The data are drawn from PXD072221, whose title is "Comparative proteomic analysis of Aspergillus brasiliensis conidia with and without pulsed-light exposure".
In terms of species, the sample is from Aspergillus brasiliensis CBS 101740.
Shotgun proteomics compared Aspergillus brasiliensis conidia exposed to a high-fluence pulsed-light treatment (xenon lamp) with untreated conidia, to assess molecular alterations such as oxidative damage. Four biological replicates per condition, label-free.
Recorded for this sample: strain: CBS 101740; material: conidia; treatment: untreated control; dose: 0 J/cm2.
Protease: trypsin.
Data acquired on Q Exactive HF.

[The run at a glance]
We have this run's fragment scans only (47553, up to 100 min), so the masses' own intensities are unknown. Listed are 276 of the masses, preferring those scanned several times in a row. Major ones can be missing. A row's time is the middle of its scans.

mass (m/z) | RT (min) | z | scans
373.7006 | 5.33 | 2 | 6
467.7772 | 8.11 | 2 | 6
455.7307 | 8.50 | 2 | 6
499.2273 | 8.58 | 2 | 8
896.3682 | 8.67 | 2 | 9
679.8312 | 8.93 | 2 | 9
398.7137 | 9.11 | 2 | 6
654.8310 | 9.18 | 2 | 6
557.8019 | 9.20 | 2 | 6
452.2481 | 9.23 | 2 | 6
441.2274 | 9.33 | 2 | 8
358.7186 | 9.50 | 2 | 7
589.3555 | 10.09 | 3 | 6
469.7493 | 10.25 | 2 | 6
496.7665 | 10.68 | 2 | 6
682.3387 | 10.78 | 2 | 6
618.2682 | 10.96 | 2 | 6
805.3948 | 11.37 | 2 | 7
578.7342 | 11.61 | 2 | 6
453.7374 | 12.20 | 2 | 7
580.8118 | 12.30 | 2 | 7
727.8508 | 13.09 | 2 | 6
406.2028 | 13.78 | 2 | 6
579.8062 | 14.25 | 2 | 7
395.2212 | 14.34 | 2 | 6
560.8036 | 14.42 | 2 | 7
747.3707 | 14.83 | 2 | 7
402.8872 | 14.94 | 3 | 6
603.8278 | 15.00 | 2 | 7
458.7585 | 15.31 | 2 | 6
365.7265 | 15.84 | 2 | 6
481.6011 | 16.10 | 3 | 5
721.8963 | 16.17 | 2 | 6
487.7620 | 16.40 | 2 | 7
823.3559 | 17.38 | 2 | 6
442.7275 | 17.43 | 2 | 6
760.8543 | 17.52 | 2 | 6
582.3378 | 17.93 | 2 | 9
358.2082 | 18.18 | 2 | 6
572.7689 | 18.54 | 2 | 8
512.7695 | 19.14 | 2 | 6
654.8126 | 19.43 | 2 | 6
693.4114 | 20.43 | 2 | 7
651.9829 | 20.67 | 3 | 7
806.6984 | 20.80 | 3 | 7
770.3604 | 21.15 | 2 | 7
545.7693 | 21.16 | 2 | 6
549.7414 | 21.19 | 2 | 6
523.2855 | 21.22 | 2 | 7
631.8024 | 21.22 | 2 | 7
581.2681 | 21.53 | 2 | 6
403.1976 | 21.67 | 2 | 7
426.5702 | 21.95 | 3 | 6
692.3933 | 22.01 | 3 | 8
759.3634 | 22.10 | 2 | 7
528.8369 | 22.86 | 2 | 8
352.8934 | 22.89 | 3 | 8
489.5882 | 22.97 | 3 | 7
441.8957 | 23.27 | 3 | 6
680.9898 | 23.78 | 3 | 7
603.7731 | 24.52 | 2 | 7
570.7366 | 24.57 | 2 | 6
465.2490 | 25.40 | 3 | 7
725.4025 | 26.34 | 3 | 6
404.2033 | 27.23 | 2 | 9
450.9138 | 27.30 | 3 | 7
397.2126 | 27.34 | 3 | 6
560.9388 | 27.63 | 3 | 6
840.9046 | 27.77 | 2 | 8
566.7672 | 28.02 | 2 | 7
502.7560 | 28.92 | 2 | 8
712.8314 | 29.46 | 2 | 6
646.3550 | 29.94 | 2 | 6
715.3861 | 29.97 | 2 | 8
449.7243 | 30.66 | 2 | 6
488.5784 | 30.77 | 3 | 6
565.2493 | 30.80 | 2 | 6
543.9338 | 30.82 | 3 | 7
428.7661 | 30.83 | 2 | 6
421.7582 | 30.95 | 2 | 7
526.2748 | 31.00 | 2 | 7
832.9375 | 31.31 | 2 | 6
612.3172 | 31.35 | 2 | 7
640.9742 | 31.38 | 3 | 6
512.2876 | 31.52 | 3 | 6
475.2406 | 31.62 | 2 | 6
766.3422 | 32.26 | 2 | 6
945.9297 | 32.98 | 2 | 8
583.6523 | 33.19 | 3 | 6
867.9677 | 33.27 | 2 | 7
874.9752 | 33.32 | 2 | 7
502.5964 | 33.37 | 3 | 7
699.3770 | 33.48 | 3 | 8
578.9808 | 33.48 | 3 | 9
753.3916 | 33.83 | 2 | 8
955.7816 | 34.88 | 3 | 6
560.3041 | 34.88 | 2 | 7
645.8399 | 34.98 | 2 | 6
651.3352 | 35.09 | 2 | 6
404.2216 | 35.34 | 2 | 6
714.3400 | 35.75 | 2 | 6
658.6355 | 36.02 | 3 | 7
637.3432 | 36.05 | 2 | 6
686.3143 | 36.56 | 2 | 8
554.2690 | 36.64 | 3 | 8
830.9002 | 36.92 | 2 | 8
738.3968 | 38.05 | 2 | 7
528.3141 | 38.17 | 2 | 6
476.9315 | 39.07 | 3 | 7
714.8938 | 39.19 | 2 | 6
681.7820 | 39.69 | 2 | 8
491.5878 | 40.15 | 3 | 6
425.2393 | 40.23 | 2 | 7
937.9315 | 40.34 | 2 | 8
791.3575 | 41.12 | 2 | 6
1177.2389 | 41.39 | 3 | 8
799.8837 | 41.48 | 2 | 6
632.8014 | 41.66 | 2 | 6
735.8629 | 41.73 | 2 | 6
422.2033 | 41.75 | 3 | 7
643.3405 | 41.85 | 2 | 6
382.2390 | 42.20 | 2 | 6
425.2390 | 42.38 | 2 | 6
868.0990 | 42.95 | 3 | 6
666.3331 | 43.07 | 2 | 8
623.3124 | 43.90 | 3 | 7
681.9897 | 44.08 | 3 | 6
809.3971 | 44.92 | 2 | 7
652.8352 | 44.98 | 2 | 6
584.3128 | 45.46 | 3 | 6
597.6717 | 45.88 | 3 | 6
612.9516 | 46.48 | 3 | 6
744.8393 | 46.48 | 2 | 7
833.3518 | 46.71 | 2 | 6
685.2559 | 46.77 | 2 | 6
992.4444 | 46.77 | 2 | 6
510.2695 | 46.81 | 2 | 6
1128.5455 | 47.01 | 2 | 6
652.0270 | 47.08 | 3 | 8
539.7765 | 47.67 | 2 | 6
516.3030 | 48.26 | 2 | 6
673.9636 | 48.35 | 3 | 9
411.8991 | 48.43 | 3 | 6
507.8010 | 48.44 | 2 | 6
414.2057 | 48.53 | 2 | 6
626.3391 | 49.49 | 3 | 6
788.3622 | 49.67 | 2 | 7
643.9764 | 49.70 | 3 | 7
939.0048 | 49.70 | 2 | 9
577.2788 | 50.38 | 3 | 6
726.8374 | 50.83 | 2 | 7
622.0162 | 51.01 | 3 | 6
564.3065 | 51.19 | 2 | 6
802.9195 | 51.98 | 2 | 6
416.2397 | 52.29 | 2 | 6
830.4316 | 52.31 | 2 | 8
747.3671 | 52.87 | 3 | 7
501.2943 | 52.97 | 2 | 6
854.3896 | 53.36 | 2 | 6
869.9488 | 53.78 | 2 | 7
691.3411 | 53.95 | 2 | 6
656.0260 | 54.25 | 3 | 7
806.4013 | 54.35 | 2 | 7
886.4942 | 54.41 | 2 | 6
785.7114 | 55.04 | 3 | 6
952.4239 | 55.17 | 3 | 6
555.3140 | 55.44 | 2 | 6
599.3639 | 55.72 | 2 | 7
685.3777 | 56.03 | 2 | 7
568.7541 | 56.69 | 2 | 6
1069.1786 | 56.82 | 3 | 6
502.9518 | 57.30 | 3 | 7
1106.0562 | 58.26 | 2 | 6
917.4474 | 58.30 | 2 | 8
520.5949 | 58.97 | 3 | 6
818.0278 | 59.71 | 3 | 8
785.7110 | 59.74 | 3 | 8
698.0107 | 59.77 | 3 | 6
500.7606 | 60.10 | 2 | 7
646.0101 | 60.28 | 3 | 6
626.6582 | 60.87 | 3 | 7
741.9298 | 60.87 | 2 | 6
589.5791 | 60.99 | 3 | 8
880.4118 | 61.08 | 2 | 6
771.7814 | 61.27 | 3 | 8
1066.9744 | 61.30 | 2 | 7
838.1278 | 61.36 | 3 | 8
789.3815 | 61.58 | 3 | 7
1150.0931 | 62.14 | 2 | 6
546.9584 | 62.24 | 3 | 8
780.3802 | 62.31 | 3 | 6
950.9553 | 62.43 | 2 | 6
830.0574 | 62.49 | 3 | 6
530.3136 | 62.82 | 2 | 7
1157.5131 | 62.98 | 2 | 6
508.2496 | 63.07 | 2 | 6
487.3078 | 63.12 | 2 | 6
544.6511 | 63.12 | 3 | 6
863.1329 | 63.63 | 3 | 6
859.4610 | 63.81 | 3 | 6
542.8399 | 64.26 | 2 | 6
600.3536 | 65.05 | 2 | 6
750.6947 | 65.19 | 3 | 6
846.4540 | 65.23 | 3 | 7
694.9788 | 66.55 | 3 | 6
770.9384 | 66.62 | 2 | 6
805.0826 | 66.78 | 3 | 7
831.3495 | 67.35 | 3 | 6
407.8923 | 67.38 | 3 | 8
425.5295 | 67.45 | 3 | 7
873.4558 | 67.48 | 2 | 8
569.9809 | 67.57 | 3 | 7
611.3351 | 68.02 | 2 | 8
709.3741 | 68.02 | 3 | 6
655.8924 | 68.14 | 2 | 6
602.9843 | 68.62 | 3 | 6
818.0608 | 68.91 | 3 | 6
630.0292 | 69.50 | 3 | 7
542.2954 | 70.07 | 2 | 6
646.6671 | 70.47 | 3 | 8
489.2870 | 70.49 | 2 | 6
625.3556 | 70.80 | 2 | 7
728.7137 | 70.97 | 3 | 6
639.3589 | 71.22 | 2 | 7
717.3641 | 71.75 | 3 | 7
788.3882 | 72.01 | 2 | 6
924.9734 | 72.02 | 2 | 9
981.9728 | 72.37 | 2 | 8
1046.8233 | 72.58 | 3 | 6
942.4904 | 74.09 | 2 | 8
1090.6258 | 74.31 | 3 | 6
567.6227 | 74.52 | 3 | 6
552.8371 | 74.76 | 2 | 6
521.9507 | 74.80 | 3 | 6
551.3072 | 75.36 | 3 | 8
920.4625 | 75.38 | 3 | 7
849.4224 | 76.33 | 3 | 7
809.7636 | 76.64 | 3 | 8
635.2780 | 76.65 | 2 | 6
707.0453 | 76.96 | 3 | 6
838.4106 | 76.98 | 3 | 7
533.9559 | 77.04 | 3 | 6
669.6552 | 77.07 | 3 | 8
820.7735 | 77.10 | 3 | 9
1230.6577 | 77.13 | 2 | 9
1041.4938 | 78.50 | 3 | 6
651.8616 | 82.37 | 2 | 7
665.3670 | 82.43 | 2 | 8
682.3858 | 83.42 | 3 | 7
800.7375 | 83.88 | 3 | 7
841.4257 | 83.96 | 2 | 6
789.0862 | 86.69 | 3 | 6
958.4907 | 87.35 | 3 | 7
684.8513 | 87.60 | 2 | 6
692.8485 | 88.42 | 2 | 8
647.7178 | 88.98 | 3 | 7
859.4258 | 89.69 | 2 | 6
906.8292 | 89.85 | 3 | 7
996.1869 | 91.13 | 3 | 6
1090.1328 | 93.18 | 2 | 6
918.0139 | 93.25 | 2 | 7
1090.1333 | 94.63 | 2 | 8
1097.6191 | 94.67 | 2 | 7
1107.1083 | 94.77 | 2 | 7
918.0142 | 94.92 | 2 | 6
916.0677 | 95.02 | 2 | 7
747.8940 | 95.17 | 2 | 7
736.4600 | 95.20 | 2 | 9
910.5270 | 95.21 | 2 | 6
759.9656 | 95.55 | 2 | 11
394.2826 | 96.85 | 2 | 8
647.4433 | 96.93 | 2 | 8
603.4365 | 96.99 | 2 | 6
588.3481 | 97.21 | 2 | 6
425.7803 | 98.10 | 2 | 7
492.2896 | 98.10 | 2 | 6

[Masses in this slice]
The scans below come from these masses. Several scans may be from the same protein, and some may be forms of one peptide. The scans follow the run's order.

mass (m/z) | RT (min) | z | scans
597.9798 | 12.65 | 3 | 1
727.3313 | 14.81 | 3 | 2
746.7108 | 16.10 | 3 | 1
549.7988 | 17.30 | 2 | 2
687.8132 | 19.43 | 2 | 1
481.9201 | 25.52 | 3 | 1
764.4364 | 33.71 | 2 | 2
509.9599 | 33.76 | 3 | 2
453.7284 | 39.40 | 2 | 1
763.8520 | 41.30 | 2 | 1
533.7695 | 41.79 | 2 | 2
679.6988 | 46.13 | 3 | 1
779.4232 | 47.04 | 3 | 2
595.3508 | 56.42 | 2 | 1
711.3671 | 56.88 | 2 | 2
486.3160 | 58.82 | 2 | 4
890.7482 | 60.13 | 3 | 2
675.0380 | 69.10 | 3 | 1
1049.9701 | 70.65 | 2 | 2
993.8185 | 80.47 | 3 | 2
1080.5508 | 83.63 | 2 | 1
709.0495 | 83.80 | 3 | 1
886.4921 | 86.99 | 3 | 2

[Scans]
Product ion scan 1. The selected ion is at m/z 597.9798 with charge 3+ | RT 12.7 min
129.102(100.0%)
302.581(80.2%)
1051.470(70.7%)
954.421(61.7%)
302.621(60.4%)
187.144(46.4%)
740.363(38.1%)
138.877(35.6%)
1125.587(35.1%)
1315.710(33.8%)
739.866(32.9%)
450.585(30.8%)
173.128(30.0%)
Fragment assignments:
954.42: y8+
1051.47: y9+
739.87: y13++
173.13: a2+
740.36: y13++ M+1
Peptide: VTINGKKPATEGYEER, low, 60%
From: Probable endonuclease LCL3 (ASPBRDRAFT_124683, A0A1L9ULF2), if the peptide is right

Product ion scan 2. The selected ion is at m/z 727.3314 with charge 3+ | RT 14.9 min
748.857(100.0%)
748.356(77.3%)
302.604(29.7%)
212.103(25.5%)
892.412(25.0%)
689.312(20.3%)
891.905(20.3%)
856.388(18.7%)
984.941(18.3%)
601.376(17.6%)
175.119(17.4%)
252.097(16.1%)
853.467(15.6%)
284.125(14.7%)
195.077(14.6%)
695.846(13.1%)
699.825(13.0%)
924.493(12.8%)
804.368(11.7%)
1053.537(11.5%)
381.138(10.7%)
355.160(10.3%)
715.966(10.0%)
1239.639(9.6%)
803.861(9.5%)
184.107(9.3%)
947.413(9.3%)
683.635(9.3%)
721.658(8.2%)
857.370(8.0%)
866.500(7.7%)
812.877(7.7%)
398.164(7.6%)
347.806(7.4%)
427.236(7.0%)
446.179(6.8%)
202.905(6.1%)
Fragment assignments:
175.12: y1+
601.38: y5+
853.47: y7+
427.24: y7++
924.49: y8+
1053.54: y9+
699.83: y12++
748.36: y13++
812.88: y14++
856.39: y15++
891.91: y16++
984.94: y18++
689.31: y19+++
212.10: b2+
398.16: b4+
803.86: y14-H2O++
804.37: y14-NH3++
947.41: y17-H2O++
195.08: b2-NH3+
252.10: b3-NH3+
381.14: b4-NH3+
184.11: a2+
721.66: parent-NH3+++
284.13: internal PGE
355.16: internal PGEA
748.86: y13++ M+1
892.41: y16++ M+1
Peptide: NPGEASEPC[+57.0215]GQEAHDLANKR, high, 99%
From: Probable endonuclease LCL3 (ASPBRDRAFT_124683, A0A1L9ULF2)

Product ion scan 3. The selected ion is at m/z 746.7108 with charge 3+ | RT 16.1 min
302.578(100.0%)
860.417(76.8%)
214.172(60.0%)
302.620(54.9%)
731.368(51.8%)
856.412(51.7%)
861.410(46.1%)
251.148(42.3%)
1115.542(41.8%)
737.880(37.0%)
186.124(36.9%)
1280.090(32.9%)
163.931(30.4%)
Fragment assignments:
731.37: y7+
860.42: y8+
856.41: y16++
Peptide: LYLHHTAVEEGKEEATPASR, low, 60%
From: phosphatidylserine decarboxylase (ASPBRDRAFT_46668, A0A1L9U9U3), if the peptide is right

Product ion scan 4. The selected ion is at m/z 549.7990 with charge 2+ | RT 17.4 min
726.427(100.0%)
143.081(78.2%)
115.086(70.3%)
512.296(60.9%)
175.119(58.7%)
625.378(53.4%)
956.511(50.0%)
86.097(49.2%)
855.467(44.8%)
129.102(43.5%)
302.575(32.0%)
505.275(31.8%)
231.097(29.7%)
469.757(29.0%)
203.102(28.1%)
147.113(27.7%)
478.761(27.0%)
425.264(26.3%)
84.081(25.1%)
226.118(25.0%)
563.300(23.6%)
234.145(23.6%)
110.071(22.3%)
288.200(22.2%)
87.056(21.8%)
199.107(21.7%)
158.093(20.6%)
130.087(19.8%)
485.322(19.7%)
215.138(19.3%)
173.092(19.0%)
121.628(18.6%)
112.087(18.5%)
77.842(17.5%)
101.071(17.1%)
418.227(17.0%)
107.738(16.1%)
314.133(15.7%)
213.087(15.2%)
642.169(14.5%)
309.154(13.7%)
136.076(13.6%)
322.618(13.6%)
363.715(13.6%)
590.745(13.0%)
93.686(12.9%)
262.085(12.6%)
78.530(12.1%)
Fragment assignments:
175.12: y1+
288.20: y2+
425.26: y3+
512.30: y4+
625.38: y5+
726.43: y6+
363.72: y6++
855.47: y7+
956.51: y8+
478.76: y8++
143.08: b2+
158.09: y1-NH3+
469.76: y8-H2O++
505.28: y9-H2O++
226.12: b3-H2O+
115.09: a2+
173.09: internal AT
203.10: internal TE-CO
213.09: internal TE-H2O
215.14: internal TL
231.10: internal TE
86.10: L/I immonium
110.07: H immonium
112.09: R-NH3 immonium
Peptide: AATETLSHLR, high, 99%
From: Probable endonuclease LCL3 (ASPBRDRAFT_124683, A0A1L9ULF2)

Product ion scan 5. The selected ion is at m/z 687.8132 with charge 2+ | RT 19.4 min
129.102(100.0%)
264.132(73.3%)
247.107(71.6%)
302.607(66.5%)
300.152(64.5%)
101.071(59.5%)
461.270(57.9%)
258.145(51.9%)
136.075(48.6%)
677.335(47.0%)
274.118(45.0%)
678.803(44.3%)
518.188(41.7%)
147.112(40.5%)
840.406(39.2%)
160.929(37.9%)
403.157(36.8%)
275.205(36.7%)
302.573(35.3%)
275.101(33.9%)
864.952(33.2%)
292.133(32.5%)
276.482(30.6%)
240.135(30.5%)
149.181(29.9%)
Fragment assignments:
147.11: y1+
461.27: y4+
840.41: y7+
129.10: y1-H2O+
258.15: y2-NH3+
274.12: b2-H2O+
275.10: b2-NH3+
403.16: b3-NH3+
518.19: b4-NH3+
101.07: a1+
264.13: a2+
678.80: parent-H2O++
136.08: Y immonium
Peptide: QYQDYSESVQK, high, 99%
From: Probable endonuclease LCL3 (ASPBRDRAFT_124683, A0A1L9ULF2)

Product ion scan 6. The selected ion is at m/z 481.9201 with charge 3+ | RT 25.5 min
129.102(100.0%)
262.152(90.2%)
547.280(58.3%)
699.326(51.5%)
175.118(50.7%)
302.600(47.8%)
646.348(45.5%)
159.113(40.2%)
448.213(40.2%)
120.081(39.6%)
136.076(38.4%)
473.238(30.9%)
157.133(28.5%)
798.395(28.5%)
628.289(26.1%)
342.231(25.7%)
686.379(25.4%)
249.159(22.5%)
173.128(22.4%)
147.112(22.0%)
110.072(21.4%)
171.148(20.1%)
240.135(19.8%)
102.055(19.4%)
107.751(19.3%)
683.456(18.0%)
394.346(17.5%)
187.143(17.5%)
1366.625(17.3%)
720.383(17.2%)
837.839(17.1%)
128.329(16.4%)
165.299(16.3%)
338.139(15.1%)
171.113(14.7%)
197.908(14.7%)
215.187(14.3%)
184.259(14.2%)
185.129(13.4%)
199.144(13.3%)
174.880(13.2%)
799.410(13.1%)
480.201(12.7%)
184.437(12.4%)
Fragment assignments:
175.12: y1+
262.15: y2+
448.21: y4+
547.28: y5+
646.35: y6+
628.29: b6+
699.33: b7+
798.40: b8+
Peptide: KDDPTAAVVVADSR, high, 99%
From: phosphatidylserine decarboxylase (ASPBRDRAFT_46668, A0A1L9U9U3)

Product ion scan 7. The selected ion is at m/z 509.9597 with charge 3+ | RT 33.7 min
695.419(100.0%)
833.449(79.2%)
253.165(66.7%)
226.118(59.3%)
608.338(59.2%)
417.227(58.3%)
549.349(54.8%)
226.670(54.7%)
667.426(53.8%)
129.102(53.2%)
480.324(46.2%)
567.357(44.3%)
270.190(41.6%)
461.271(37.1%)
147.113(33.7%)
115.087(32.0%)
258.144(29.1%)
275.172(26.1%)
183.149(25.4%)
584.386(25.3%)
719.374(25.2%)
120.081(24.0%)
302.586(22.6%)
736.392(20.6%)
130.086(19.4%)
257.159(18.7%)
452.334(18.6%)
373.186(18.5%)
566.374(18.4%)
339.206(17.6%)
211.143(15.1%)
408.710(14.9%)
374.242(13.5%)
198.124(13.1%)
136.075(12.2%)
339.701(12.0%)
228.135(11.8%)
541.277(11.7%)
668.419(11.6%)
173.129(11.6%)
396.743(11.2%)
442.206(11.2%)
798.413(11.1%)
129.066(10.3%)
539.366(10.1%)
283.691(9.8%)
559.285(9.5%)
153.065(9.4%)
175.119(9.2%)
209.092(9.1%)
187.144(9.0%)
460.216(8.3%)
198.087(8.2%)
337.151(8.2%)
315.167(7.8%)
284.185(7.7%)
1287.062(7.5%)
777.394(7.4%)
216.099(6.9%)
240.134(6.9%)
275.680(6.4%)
Fragment assignments:
147.11: y1+
275.17: y2+
374.24: y3+
461.27: y4+
608.34: y5+
736.39: y6+
833.45: y7+
417.23: y7++
270.19: b2+
480.32: b4+
567.36: b5+
284.19: b5++
695.42: b6+
396.74: b7++
129.10: y1-H2O+
130.09: y1-NH3+
257.16: y2-H2O+
258.14: y2-NH3+
719.37: y6-NH3+
408.71: y7-NH3++
253.17: b2-NH3+
175.12: b3-H2O++
549.35: b5-H2O+
339.21: b6-H2O++
339.70: b6-NH3++
452.33: a4+
539.37: a5+
667.43: a6+
183.15: internal PL-CO
198.09: internal SQ-H2O
198.12: internal QP-CO
211.14: internal PL
216.10: internal SQ
226.12: internal QP
228.14: internal VQ
315.17: internal SVQ
373.19: internal PQF
460.22: internal PQFS
559.29: internal PQFSV
120.08: F immonium
Peptide: LRPLSQPQFSVQK, high, 99%
From: Probable endonuclease LCL3 (ASPBRDRAFT_124683, A0A1L9ULF2)

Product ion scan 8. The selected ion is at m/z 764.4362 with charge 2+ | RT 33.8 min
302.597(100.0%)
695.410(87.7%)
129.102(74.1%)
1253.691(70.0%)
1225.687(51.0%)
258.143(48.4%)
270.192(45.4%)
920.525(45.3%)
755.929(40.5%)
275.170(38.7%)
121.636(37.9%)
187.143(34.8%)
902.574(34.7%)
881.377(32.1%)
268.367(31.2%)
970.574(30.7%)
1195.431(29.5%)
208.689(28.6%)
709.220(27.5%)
The same neutral mass as scan 7, at another charge and at about the same time. Shared peaks include scan 7's b2+, b6+ and y2+.
Fragment assignments:
275.17: y2+
270.19: b2+
695.41: b6+
920.53: b8+
1253.69: b11+
129.10: y1-H2O+
258.14: y2-NH3+
Peptide: LRPLSQPQFSVQK, fairly high, 90%
From: Probable endonuclease LCL3 (ASPBRDRAFT_124683, A0A1L9ULF2)

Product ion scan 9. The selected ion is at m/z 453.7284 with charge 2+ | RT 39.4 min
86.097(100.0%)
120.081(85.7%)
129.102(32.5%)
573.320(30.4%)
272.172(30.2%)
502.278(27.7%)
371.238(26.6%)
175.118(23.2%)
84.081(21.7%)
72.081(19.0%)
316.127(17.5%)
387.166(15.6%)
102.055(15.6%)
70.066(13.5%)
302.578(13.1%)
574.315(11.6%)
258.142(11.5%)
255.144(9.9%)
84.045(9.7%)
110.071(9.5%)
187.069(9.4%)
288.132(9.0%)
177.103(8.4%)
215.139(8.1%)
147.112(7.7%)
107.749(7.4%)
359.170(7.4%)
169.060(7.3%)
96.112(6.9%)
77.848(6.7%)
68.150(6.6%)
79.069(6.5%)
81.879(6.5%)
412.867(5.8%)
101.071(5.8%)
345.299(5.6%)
Fragment assignments:
175.12: y1+
272.17: y2+
371.24: y3+
502.28: y4+
573.32: y5+
187.07: b2+
255.14: y2-NH3+
169.06: b2-H2O+
316.13: b3-H2O+
387.17: b4-H2O+
102.06: a1+
70.07: P immonium
72.08: V immonium
84.05: E-H2O immonium
120.08: F immonium
Peptide: EGFAMVPR, high, 99%
From: Probable endonuclease LCL3 (ASPBRDRAFT_124683, A0A1L9ULF2)

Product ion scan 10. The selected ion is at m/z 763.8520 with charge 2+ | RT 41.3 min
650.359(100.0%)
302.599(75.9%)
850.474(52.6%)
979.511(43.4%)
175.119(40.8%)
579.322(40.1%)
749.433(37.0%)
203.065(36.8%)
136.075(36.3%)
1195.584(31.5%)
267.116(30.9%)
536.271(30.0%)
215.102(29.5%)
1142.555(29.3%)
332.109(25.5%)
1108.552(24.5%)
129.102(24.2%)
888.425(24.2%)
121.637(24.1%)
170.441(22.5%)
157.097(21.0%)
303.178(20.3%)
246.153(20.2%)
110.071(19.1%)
Fragment assignments:
175.12: y1+
303.18: y2+
579.32: y4+
650.36: y5+
749.43: y6+
850.47: y7+
979.51: y8+
1108.55: y9+
1195.58: y10+
203.07: b2+
332.11: b3+
136.08: Y immonium
Peptide: SDESEETVAYLQR, high, 99%
From: Probable endonuclease LCL3 (ASPBRDRAFT_124683, A0A1L9ULF2)

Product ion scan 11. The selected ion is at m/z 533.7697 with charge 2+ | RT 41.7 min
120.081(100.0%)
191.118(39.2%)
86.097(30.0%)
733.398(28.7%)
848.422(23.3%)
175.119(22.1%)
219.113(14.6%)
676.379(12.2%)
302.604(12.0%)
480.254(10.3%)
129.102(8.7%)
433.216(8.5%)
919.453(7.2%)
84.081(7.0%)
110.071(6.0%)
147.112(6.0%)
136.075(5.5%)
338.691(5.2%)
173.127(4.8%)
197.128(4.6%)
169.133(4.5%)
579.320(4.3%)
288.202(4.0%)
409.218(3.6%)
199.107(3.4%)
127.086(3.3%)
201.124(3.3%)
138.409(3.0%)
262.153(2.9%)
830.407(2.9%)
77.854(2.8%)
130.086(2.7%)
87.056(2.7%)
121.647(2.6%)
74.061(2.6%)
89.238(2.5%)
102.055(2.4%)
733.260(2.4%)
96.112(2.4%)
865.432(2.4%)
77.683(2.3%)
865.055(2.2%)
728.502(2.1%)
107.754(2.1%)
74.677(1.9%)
Fragment assignments:
175.12: y1+
409.22: y3+
480.25: y4+
579.32: y5+
676.38: y6+
338.69: y6++
733.40: y7+
848.42: y8+
919.45: y9+
219.11: b2+
830.41: y8-H2O+
191.12: a2+
169.13: internal PV-CO
197.13: internal PV
120.08: F immonium
Peptide: FADGPVASFR, high, 99%
From: phosphatidylserine decarboxylase (ASPBRDRAFT_46668, A0A1L9U9U3)

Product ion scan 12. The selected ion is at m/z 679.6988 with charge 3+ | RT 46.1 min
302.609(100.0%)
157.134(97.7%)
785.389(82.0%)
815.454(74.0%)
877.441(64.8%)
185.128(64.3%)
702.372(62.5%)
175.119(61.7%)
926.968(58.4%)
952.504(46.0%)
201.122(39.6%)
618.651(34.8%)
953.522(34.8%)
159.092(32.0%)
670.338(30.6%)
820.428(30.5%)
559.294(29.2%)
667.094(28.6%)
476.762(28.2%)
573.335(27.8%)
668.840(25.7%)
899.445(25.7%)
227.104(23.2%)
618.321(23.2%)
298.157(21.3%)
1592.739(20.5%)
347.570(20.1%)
Fragment assignments:
175.12: y1+
573.34: y5+
702.37: y6+
815.45: y7+
952.50: y8+
476.76: y8++
877.44: y14++
926.97: y15++
618.32: y15+++
185.13: b2+
157.13: a2+
159.09: W immonium
618.65: y15+++ M+1
Peptide: ALVDEWKDKHLEGIVER, fairly high, 90%
From: Probable endonuclease LCL3 (ASPBRDRAFT_124683, A0A1L9ULF2)

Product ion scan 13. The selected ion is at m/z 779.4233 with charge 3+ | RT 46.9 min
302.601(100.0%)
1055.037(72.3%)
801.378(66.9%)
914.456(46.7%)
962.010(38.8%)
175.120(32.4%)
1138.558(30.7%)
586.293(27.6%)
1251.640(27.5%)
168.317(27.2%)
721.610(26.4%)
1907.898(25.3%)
Fragment assignments:
175.12: y1+
586.29: y5+
801.38: y7+
914.46: y8+
1138.56: y10+
1251.64: y11+
962.01: y18++
1055.04: y20++
Peptide: VKSVLSGDTVVLSHITNPGQER, fairly high, 90%
From: Probable endonuclease LCL3 (ASPBRDRAFT_124683, A0A1L9ULF2)

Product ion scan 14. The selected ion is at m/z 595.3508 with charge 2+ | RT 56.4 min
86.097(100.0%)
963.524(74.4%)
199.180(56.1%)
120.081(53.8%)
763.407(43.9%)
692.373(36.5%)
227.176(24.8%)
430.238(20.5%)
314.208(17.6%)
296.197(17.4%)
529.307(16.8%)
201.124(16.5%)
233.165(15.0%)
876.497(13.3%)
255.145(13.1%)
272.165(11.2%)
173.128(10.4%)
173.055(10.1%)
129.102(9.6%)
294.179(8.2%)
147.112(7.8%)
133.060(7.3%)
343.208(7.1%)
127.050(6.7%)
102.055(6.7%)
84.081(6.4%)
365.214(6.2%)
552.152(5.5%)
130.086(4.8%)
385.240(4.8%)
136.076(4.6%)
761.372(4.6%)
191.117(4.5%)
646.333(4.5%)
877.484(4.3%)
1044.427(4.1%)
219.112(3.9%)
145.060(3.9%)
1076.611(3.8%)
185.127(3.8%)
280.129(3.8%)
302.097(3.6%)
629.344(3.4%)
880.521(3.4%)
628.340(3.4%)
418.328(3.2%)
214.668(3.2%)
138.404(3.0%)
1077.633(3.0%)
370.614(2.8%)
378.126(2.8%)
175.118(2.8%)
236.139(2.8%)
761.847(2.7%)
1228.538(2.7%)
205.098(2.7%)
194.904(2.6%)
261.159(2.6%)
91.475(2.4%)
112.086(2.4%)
Fragment assignments:
175.12: y1+
343.21: y3+
430.24: y4+
529.31: y5+
692.37: y6+
763.41: y7+
876.50: y8+
963.52: y9+
1076.61: y10+
227.18: b2+
314.21: b3+
255.15: y2-NH3+
296.20: b3-H2O+
199.18: a2+
173.13: internal LS-CO
185.13: internal LA
201.12: internal LS
86.10: L/I immonium
112.09: R-NH3 immonium
136.08: Y immonium
Peptide: ILSLAYVSAPR, high, 99%
From: Probable endonuclease LCL3 (ASPBRDRAFT_124683, A0A1L9ULF2)

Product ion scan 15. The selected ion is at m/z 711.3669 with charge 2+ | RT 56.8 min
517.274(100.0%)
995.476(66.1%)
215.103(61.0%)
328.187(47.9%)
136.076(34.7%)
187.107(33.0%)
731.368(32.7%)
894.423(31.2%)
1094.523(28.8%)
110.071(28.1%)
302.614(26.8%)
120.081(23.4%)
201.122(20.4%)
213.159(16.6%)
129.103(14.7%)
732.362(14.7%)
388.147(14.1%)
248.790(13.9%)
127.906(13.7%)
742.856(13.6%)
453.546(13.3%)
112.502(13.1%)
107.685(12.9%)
Fragment assignments:
517.27: y5+
731.37: y7+
995.48: y9+
215.10: b2+
328.19: b3+
187.11: a2+
201.12: internal VT
213.16: internal VI
136.08: Y immonium
Peptide: DVIVTYVDPTSGR, high, 99%
From: Probable endonuclease LCL3 (ASPBRDRAFT_124683, A0A1L9ULF2)

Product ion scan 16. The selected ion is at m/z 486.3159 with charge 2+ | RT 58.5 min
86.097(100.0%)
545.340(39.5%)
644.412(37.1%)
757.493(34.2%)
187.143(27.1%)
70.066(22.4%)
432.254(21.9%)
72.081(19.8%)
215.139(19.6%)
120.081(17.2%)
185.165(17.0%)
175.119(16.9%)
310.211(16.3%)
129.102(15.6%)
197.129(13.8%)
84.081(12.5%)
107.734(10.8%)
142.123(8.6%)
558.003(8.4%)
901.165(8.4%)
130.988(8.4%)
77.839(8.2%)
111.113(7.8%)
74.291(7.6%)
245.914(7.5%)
Fragment assignments:
175.12: y1+
432.25: y4+
545.34: y5+
644.41: y6+
757.49: y7+
215.14: b2+
197.13: b2-H2O+
310.21: b3-H2O+
187.14: a2+
72.08: V immonium
86.10: L/I immonium
Peptide: LTLVLSGIR, high, 99%
From: Probable endonuclease LCL3 (ASPBRDRAFT_124683, A0A1L9ULF2)

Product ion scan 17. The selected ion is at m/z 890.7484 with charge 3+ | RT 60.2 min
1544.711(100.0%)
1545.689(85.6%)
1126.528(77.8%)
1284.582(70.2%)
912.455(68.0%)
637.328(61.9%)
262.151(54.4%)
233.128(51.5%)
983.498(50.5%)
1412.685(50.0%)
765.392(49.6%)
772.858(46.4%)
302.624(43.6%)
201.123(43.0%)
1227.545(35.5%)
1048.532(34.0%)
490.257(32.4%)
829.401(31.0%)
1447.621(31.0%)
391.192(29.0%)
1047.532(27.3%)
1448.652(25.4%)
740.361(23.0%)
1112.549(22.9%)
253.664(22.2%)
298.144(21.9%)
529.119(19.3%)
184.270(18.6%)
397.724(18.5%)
Fragment assignments:
262.15: y2+
391.19: y3+
490.26: y4+
637.33: y5+
765.39: y6+
912.46: y7+
983.50: y8+
1112.55: y9+
1227.55: y10+
1284.58: y11+
1447.62: y12+
1544.71: y13+
772.86: y13++
201.12: b2+
829.40: b8+
1126.53: b11+
Peptide: VTADGKEQPAEPYGDEAFQFVESR, high, 99%
From: Probable endonuclease LCL3 (ASPBRDRAFT_124683, A0A1L9ULF2)

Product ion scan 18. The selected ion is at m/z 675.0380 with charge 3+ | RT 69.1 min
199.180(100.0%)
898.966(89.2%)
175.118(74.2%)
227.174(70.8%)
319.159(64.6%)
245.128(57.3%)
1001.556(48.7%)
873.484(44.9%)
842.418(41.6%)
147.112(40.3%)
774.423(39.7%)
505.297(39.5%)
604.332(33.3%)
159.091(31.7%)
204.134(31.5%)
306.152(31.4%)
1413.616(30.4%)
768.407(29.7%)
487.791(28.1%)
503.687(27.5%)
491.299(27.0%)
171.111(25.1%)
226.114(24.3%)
Fragment assignments:
175.12: y1+
604.33: y6+
774.42: y8+
873.48: y9+
1001.56: y10+
842.42: y16++
898.97: y17++
227.17: b2+
199.18: a2+
171.11: internal VA
Peptide: LLLSSEEHLQVVAAMAGVR, fairly high, 90%
From: Probable endonuclease LCL3 (ASPBRDRAFT_124683, A0A1L9ULF2)

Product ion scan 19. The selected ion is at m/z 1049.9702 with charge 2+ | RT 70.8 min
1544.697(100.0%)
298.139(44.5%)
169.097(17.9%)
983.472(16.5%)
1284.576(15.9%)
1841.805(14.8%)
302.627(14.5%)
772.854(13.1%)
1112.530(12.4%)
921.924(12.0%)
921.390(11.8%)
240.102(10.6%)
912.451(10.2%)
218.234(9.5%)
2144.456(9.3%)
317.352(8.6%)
Relative to scan 17, the neutral mass is about 571.30 Da lighter. Shared peaks include that scan's y7+, y9+, y11+, y13+ and y13++.
Fragment assignments:
912.45: y7+
1112.53: y9+
1284.58: y11+
1544.70: y13+
772.85: y13++
1841.81: y16+
169.10: internal PA
298.14: internal PAE
Peptide: EQPAEPYGDEAFQFVESR, fairly high, 90%
From: Probable endonuclease LCL3 (ASPBRDRAFT_124683, A0A1L9ULF2)

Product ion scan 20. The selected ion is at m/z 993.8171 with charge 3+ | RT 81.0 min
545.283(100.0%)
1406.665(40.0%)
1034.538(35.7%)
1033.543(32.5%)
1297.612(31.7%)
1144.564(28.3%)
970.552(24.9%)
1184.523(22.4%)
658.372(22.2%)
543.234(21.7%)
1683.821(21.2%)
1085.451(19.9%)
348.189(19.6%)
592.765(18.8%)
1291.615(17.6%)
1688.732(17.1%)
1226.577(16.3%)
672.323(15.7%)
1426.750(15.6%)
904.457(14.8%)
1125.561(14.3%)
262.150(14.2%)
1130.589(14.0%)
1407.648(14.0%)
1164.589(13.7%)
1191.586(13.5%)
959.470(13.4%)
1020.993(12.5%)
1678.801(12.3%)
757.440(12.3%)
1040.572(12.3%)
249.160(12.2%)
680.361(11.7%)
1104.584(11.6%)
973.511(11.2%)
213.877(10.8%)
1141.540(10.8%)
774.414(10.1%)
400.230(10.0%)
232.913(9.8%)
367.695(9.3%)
Fragment assignments:
262.15: y2+
545.28: y4+
658.37: y5+
757.44: y6+
973.51: y8+
1144.56: y10+
1406.67: y12+
1085.45: b9+
543.23: b9++
1184.52: b10+
592.77: b10++
1297.61: b11+
Peptide: NDRENQQAEVLYIDFGNSEVLPWSR, fairly high, 90%
From: Probable endonuclease LCL3 (ASPBRDRAFT_124683, A0A1L9ULF2)

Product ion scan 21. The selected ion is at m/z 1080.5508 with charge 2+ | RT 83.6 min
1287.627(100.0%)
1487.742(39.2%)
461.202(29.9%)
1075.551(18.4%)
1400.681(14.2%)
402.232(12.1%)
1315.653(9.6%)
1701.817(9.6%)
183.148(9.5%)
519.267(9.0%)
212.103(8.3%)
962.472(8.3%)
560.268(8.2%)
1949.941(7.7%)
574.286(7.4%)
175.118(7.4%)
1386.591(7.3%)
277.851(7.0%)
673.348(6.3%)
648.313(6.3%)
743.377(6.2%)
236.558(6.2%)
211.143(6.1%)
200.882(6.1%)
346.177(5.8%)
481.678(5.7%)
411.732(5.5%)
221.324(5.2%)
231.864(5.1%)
Fragment assignments:
175.12: y1+
519.27: y4+
648.31: y5+
962.47: y8+
1075.55: y9+
1287.63: y11+
1487.74: y13+
1701.82: y15+
1949.94: y17+
211.14: b2+
574.29: b5+
673.35: b6+
183.15: a2+
346.18: internal PTF
461.20: internal PTFD
560.27: internal PTFDV
Peptide: LPTFDVSLPDISVQEGWTR, high, 99%
From: Probable endonuclease LCL3 (ASPBRDRAFT_124683, A0A1L9ULF2)

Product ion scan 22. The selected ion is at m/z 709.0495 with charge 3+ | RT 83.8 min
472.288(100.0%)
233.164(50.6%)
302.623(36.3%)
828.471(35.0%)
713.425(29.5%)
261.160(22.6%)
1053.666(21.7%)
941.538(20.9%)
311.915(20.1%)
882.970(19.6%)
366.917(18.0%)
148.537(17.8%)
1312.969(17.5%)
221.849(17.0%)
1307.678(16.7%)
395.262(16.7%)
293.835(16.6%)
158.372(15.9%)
Fragment assignments:
472.29: y4+
713.43: y6+
828.47: y7+
941.54: y8+
261.16: b2+
233.16: a2+
Peptide: LFESDKVFAFLDIQPLSR, fairly high, 90%
From: Adenosine 5'-monophosphoramidase HNT1 (ASPBRDRAFT_496018, A0A1L9UNM0)

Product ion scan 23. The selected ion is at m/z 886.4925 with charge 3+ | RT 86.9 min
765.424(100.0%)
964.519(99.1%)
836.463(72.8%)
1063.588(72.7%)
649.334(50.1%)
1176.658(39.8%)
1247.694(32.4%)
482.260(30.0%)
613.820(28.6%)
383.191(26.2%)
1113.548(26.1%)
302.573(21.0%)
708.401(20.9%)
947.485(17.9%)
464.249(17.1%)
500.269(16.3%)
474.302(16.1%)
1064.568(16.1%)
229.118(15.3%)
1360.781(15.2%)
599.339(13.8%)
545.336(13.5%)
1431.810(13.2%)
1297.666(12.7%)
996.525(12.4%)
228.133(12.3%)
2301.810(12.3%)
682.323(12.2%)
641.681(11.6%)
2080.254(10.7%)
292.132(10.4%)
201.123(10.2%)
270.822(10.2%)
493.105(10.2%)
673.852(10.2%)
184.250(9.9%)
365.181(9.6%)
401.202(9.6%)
Fragment assignments:
474.30: y4+
545.34: y5+
708.40: y6+
765.42: y7+
836.46: y8+
964.52: y9+
1063.59: y10+
1176.66: y11+
1247.69: y12+
1360.78: y13+
1431.81: y14+
229.12: b2+
401.20: b4+
500.27: b5+
599.34: b6+
1113.55: b11+
1297.67: b13+
947.49: y9-NH3+
383.19: b4-H2O+
482.26: b5-H2O+
201.12: a2+
228.13: internal VQ
Peptide: EVATVVQGNTNIALALVQAGYASVIR, high, 99%
From: Probable endonuclease LCL3 (ASPBRDRAFT_124683, A0A1L9ULF2)

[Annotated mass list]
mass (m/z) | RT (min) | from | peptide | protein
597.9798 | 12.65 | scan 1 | VTINGKKPATEGYEER (uncertain) | Probable endonuclease LCL3 (A0A1L9ULF2), if the peptide is right
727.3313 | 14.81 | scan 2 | NPGEASEPC[+57.0215]GQEAHDLANKR | Probable endonuclease LCL3 (A0A1L9ULF2)
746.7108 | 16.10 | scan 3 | LYLHHTAVEEGKEEATPASR (uncertain) | phosphatidylserine decarboxylase (A0A1L9U9U3), if the peptide is right
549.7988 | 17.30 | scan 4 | AATETLSHLR | Probable endonuclease LCL3 (A0A1L9ULF2)
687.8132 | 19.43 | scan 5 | QYQDYSESVQK | Probable endonuclease LCL3 (A0A1L9ULF2)
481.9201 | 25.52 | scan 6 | KDDPTAAVVVADSR | phosphatidylserine decarboxylase (A0A1L9U9U3)
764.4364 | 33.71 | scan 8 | LRPLSQPQFSVQK | Probable endonuclease LCL3 (A0A1L9ULF2)
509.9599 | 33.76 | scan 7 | LRPLSQPQFSVQK | Probable endonuclease LCL3 (A0A1L9ULF2)
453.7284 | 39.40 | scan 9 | EGFAMVPR | Probable endonuclease LCL3 (A0A1L9ULF2)
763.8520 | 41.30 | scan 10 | SDESEETVAYLQR | Probable endonuclease LCL3 (A0A1L9ULF2)
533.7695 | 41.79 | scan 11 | FADGPVASFR | phosphatidylserine decarboxylase (A0A1L9U9U3)
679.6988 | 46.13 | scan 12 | ALVDEWKDKHLEGIVER | Probable endonuclease LCL3 (A0A1L9ULF2)
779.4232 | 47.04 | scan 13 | VKSVLSGDTVVLSHITNPGQER | Probable endonuclease LCL3 (A0A1L9ULF2)
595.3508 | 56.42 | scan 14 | ILSLAYVSAPR | Probable endonuclease LCL3 (A0A1L9ULF2)
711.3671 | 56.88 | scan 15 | DVIVTYVDPTSGR | Probable endonuclease LCL3 (A0A1L9ULF2)
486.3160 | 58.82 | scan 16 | LTLVLSGIR | Probable endonuclease LCL3 (A0A1L9ULF2)
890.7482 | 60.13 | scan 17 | VTADGKEQPAEPYGDEAFQFVESR | Probable endonuclease LCL3 (A0A1L9ULF2)
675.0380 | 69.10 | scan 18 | LLLSSEEHLQVVAAMAGVR | Probable endonuclease LCL3 (A0A1L9ULF2)
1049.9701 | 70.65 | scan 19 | EQPAEPYGDEAFQFVESR | Probable endonuclease LCL3 (A0A1L9ULF2)
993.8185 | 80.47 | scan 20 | NDRENQQAEVLYIDFGNSEVLPWSR | Probable endonuclease LCL3 (A0A1L9ULF2)
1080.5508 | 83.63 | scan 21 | LPTFDVSLPDISVQEGWTR | Probable endonuclease LCL3 (A0A1L9ULF2)
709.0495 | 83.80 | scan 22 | LFESDKVFAFLDIQPLSR | Adenosine 5'-monophosphoramidase HNT1 (A0A1L9UNM0)
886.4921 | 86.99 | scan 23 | EVATVVQGNTNIALALVQAGYASVIR | Probable endonuclease LCL3 (A0A1L9ULF2)

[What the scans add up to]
- Scans 2, 4, 5, 7, 8, 9, 10, 12, 13, 14, 15, 16, 17, 18, 19, 20, 21 and 23: 17 peptides of Probable endonuclease LCL3 (ASPBRDRAFT_124683, A0A1L9ULF2). These scans cover residues 7-39, 86-104, 113-125, 160-176, 187-205, 212-235, 399-424, 463-473, 511-519, 526-545, 652-664, 725-762, 837-844 and 852-861 of its 883 residues. Scan 1 may belong here too.
- Scans 6 and 11: 2 peptides of phosphatidylserine decarboxylase (ASPBRDRAFT_46668, A0A1L9U9U3). These scans cover residues 135-148 and 183-192 of its 339 residues. Scan 3 may belong here too.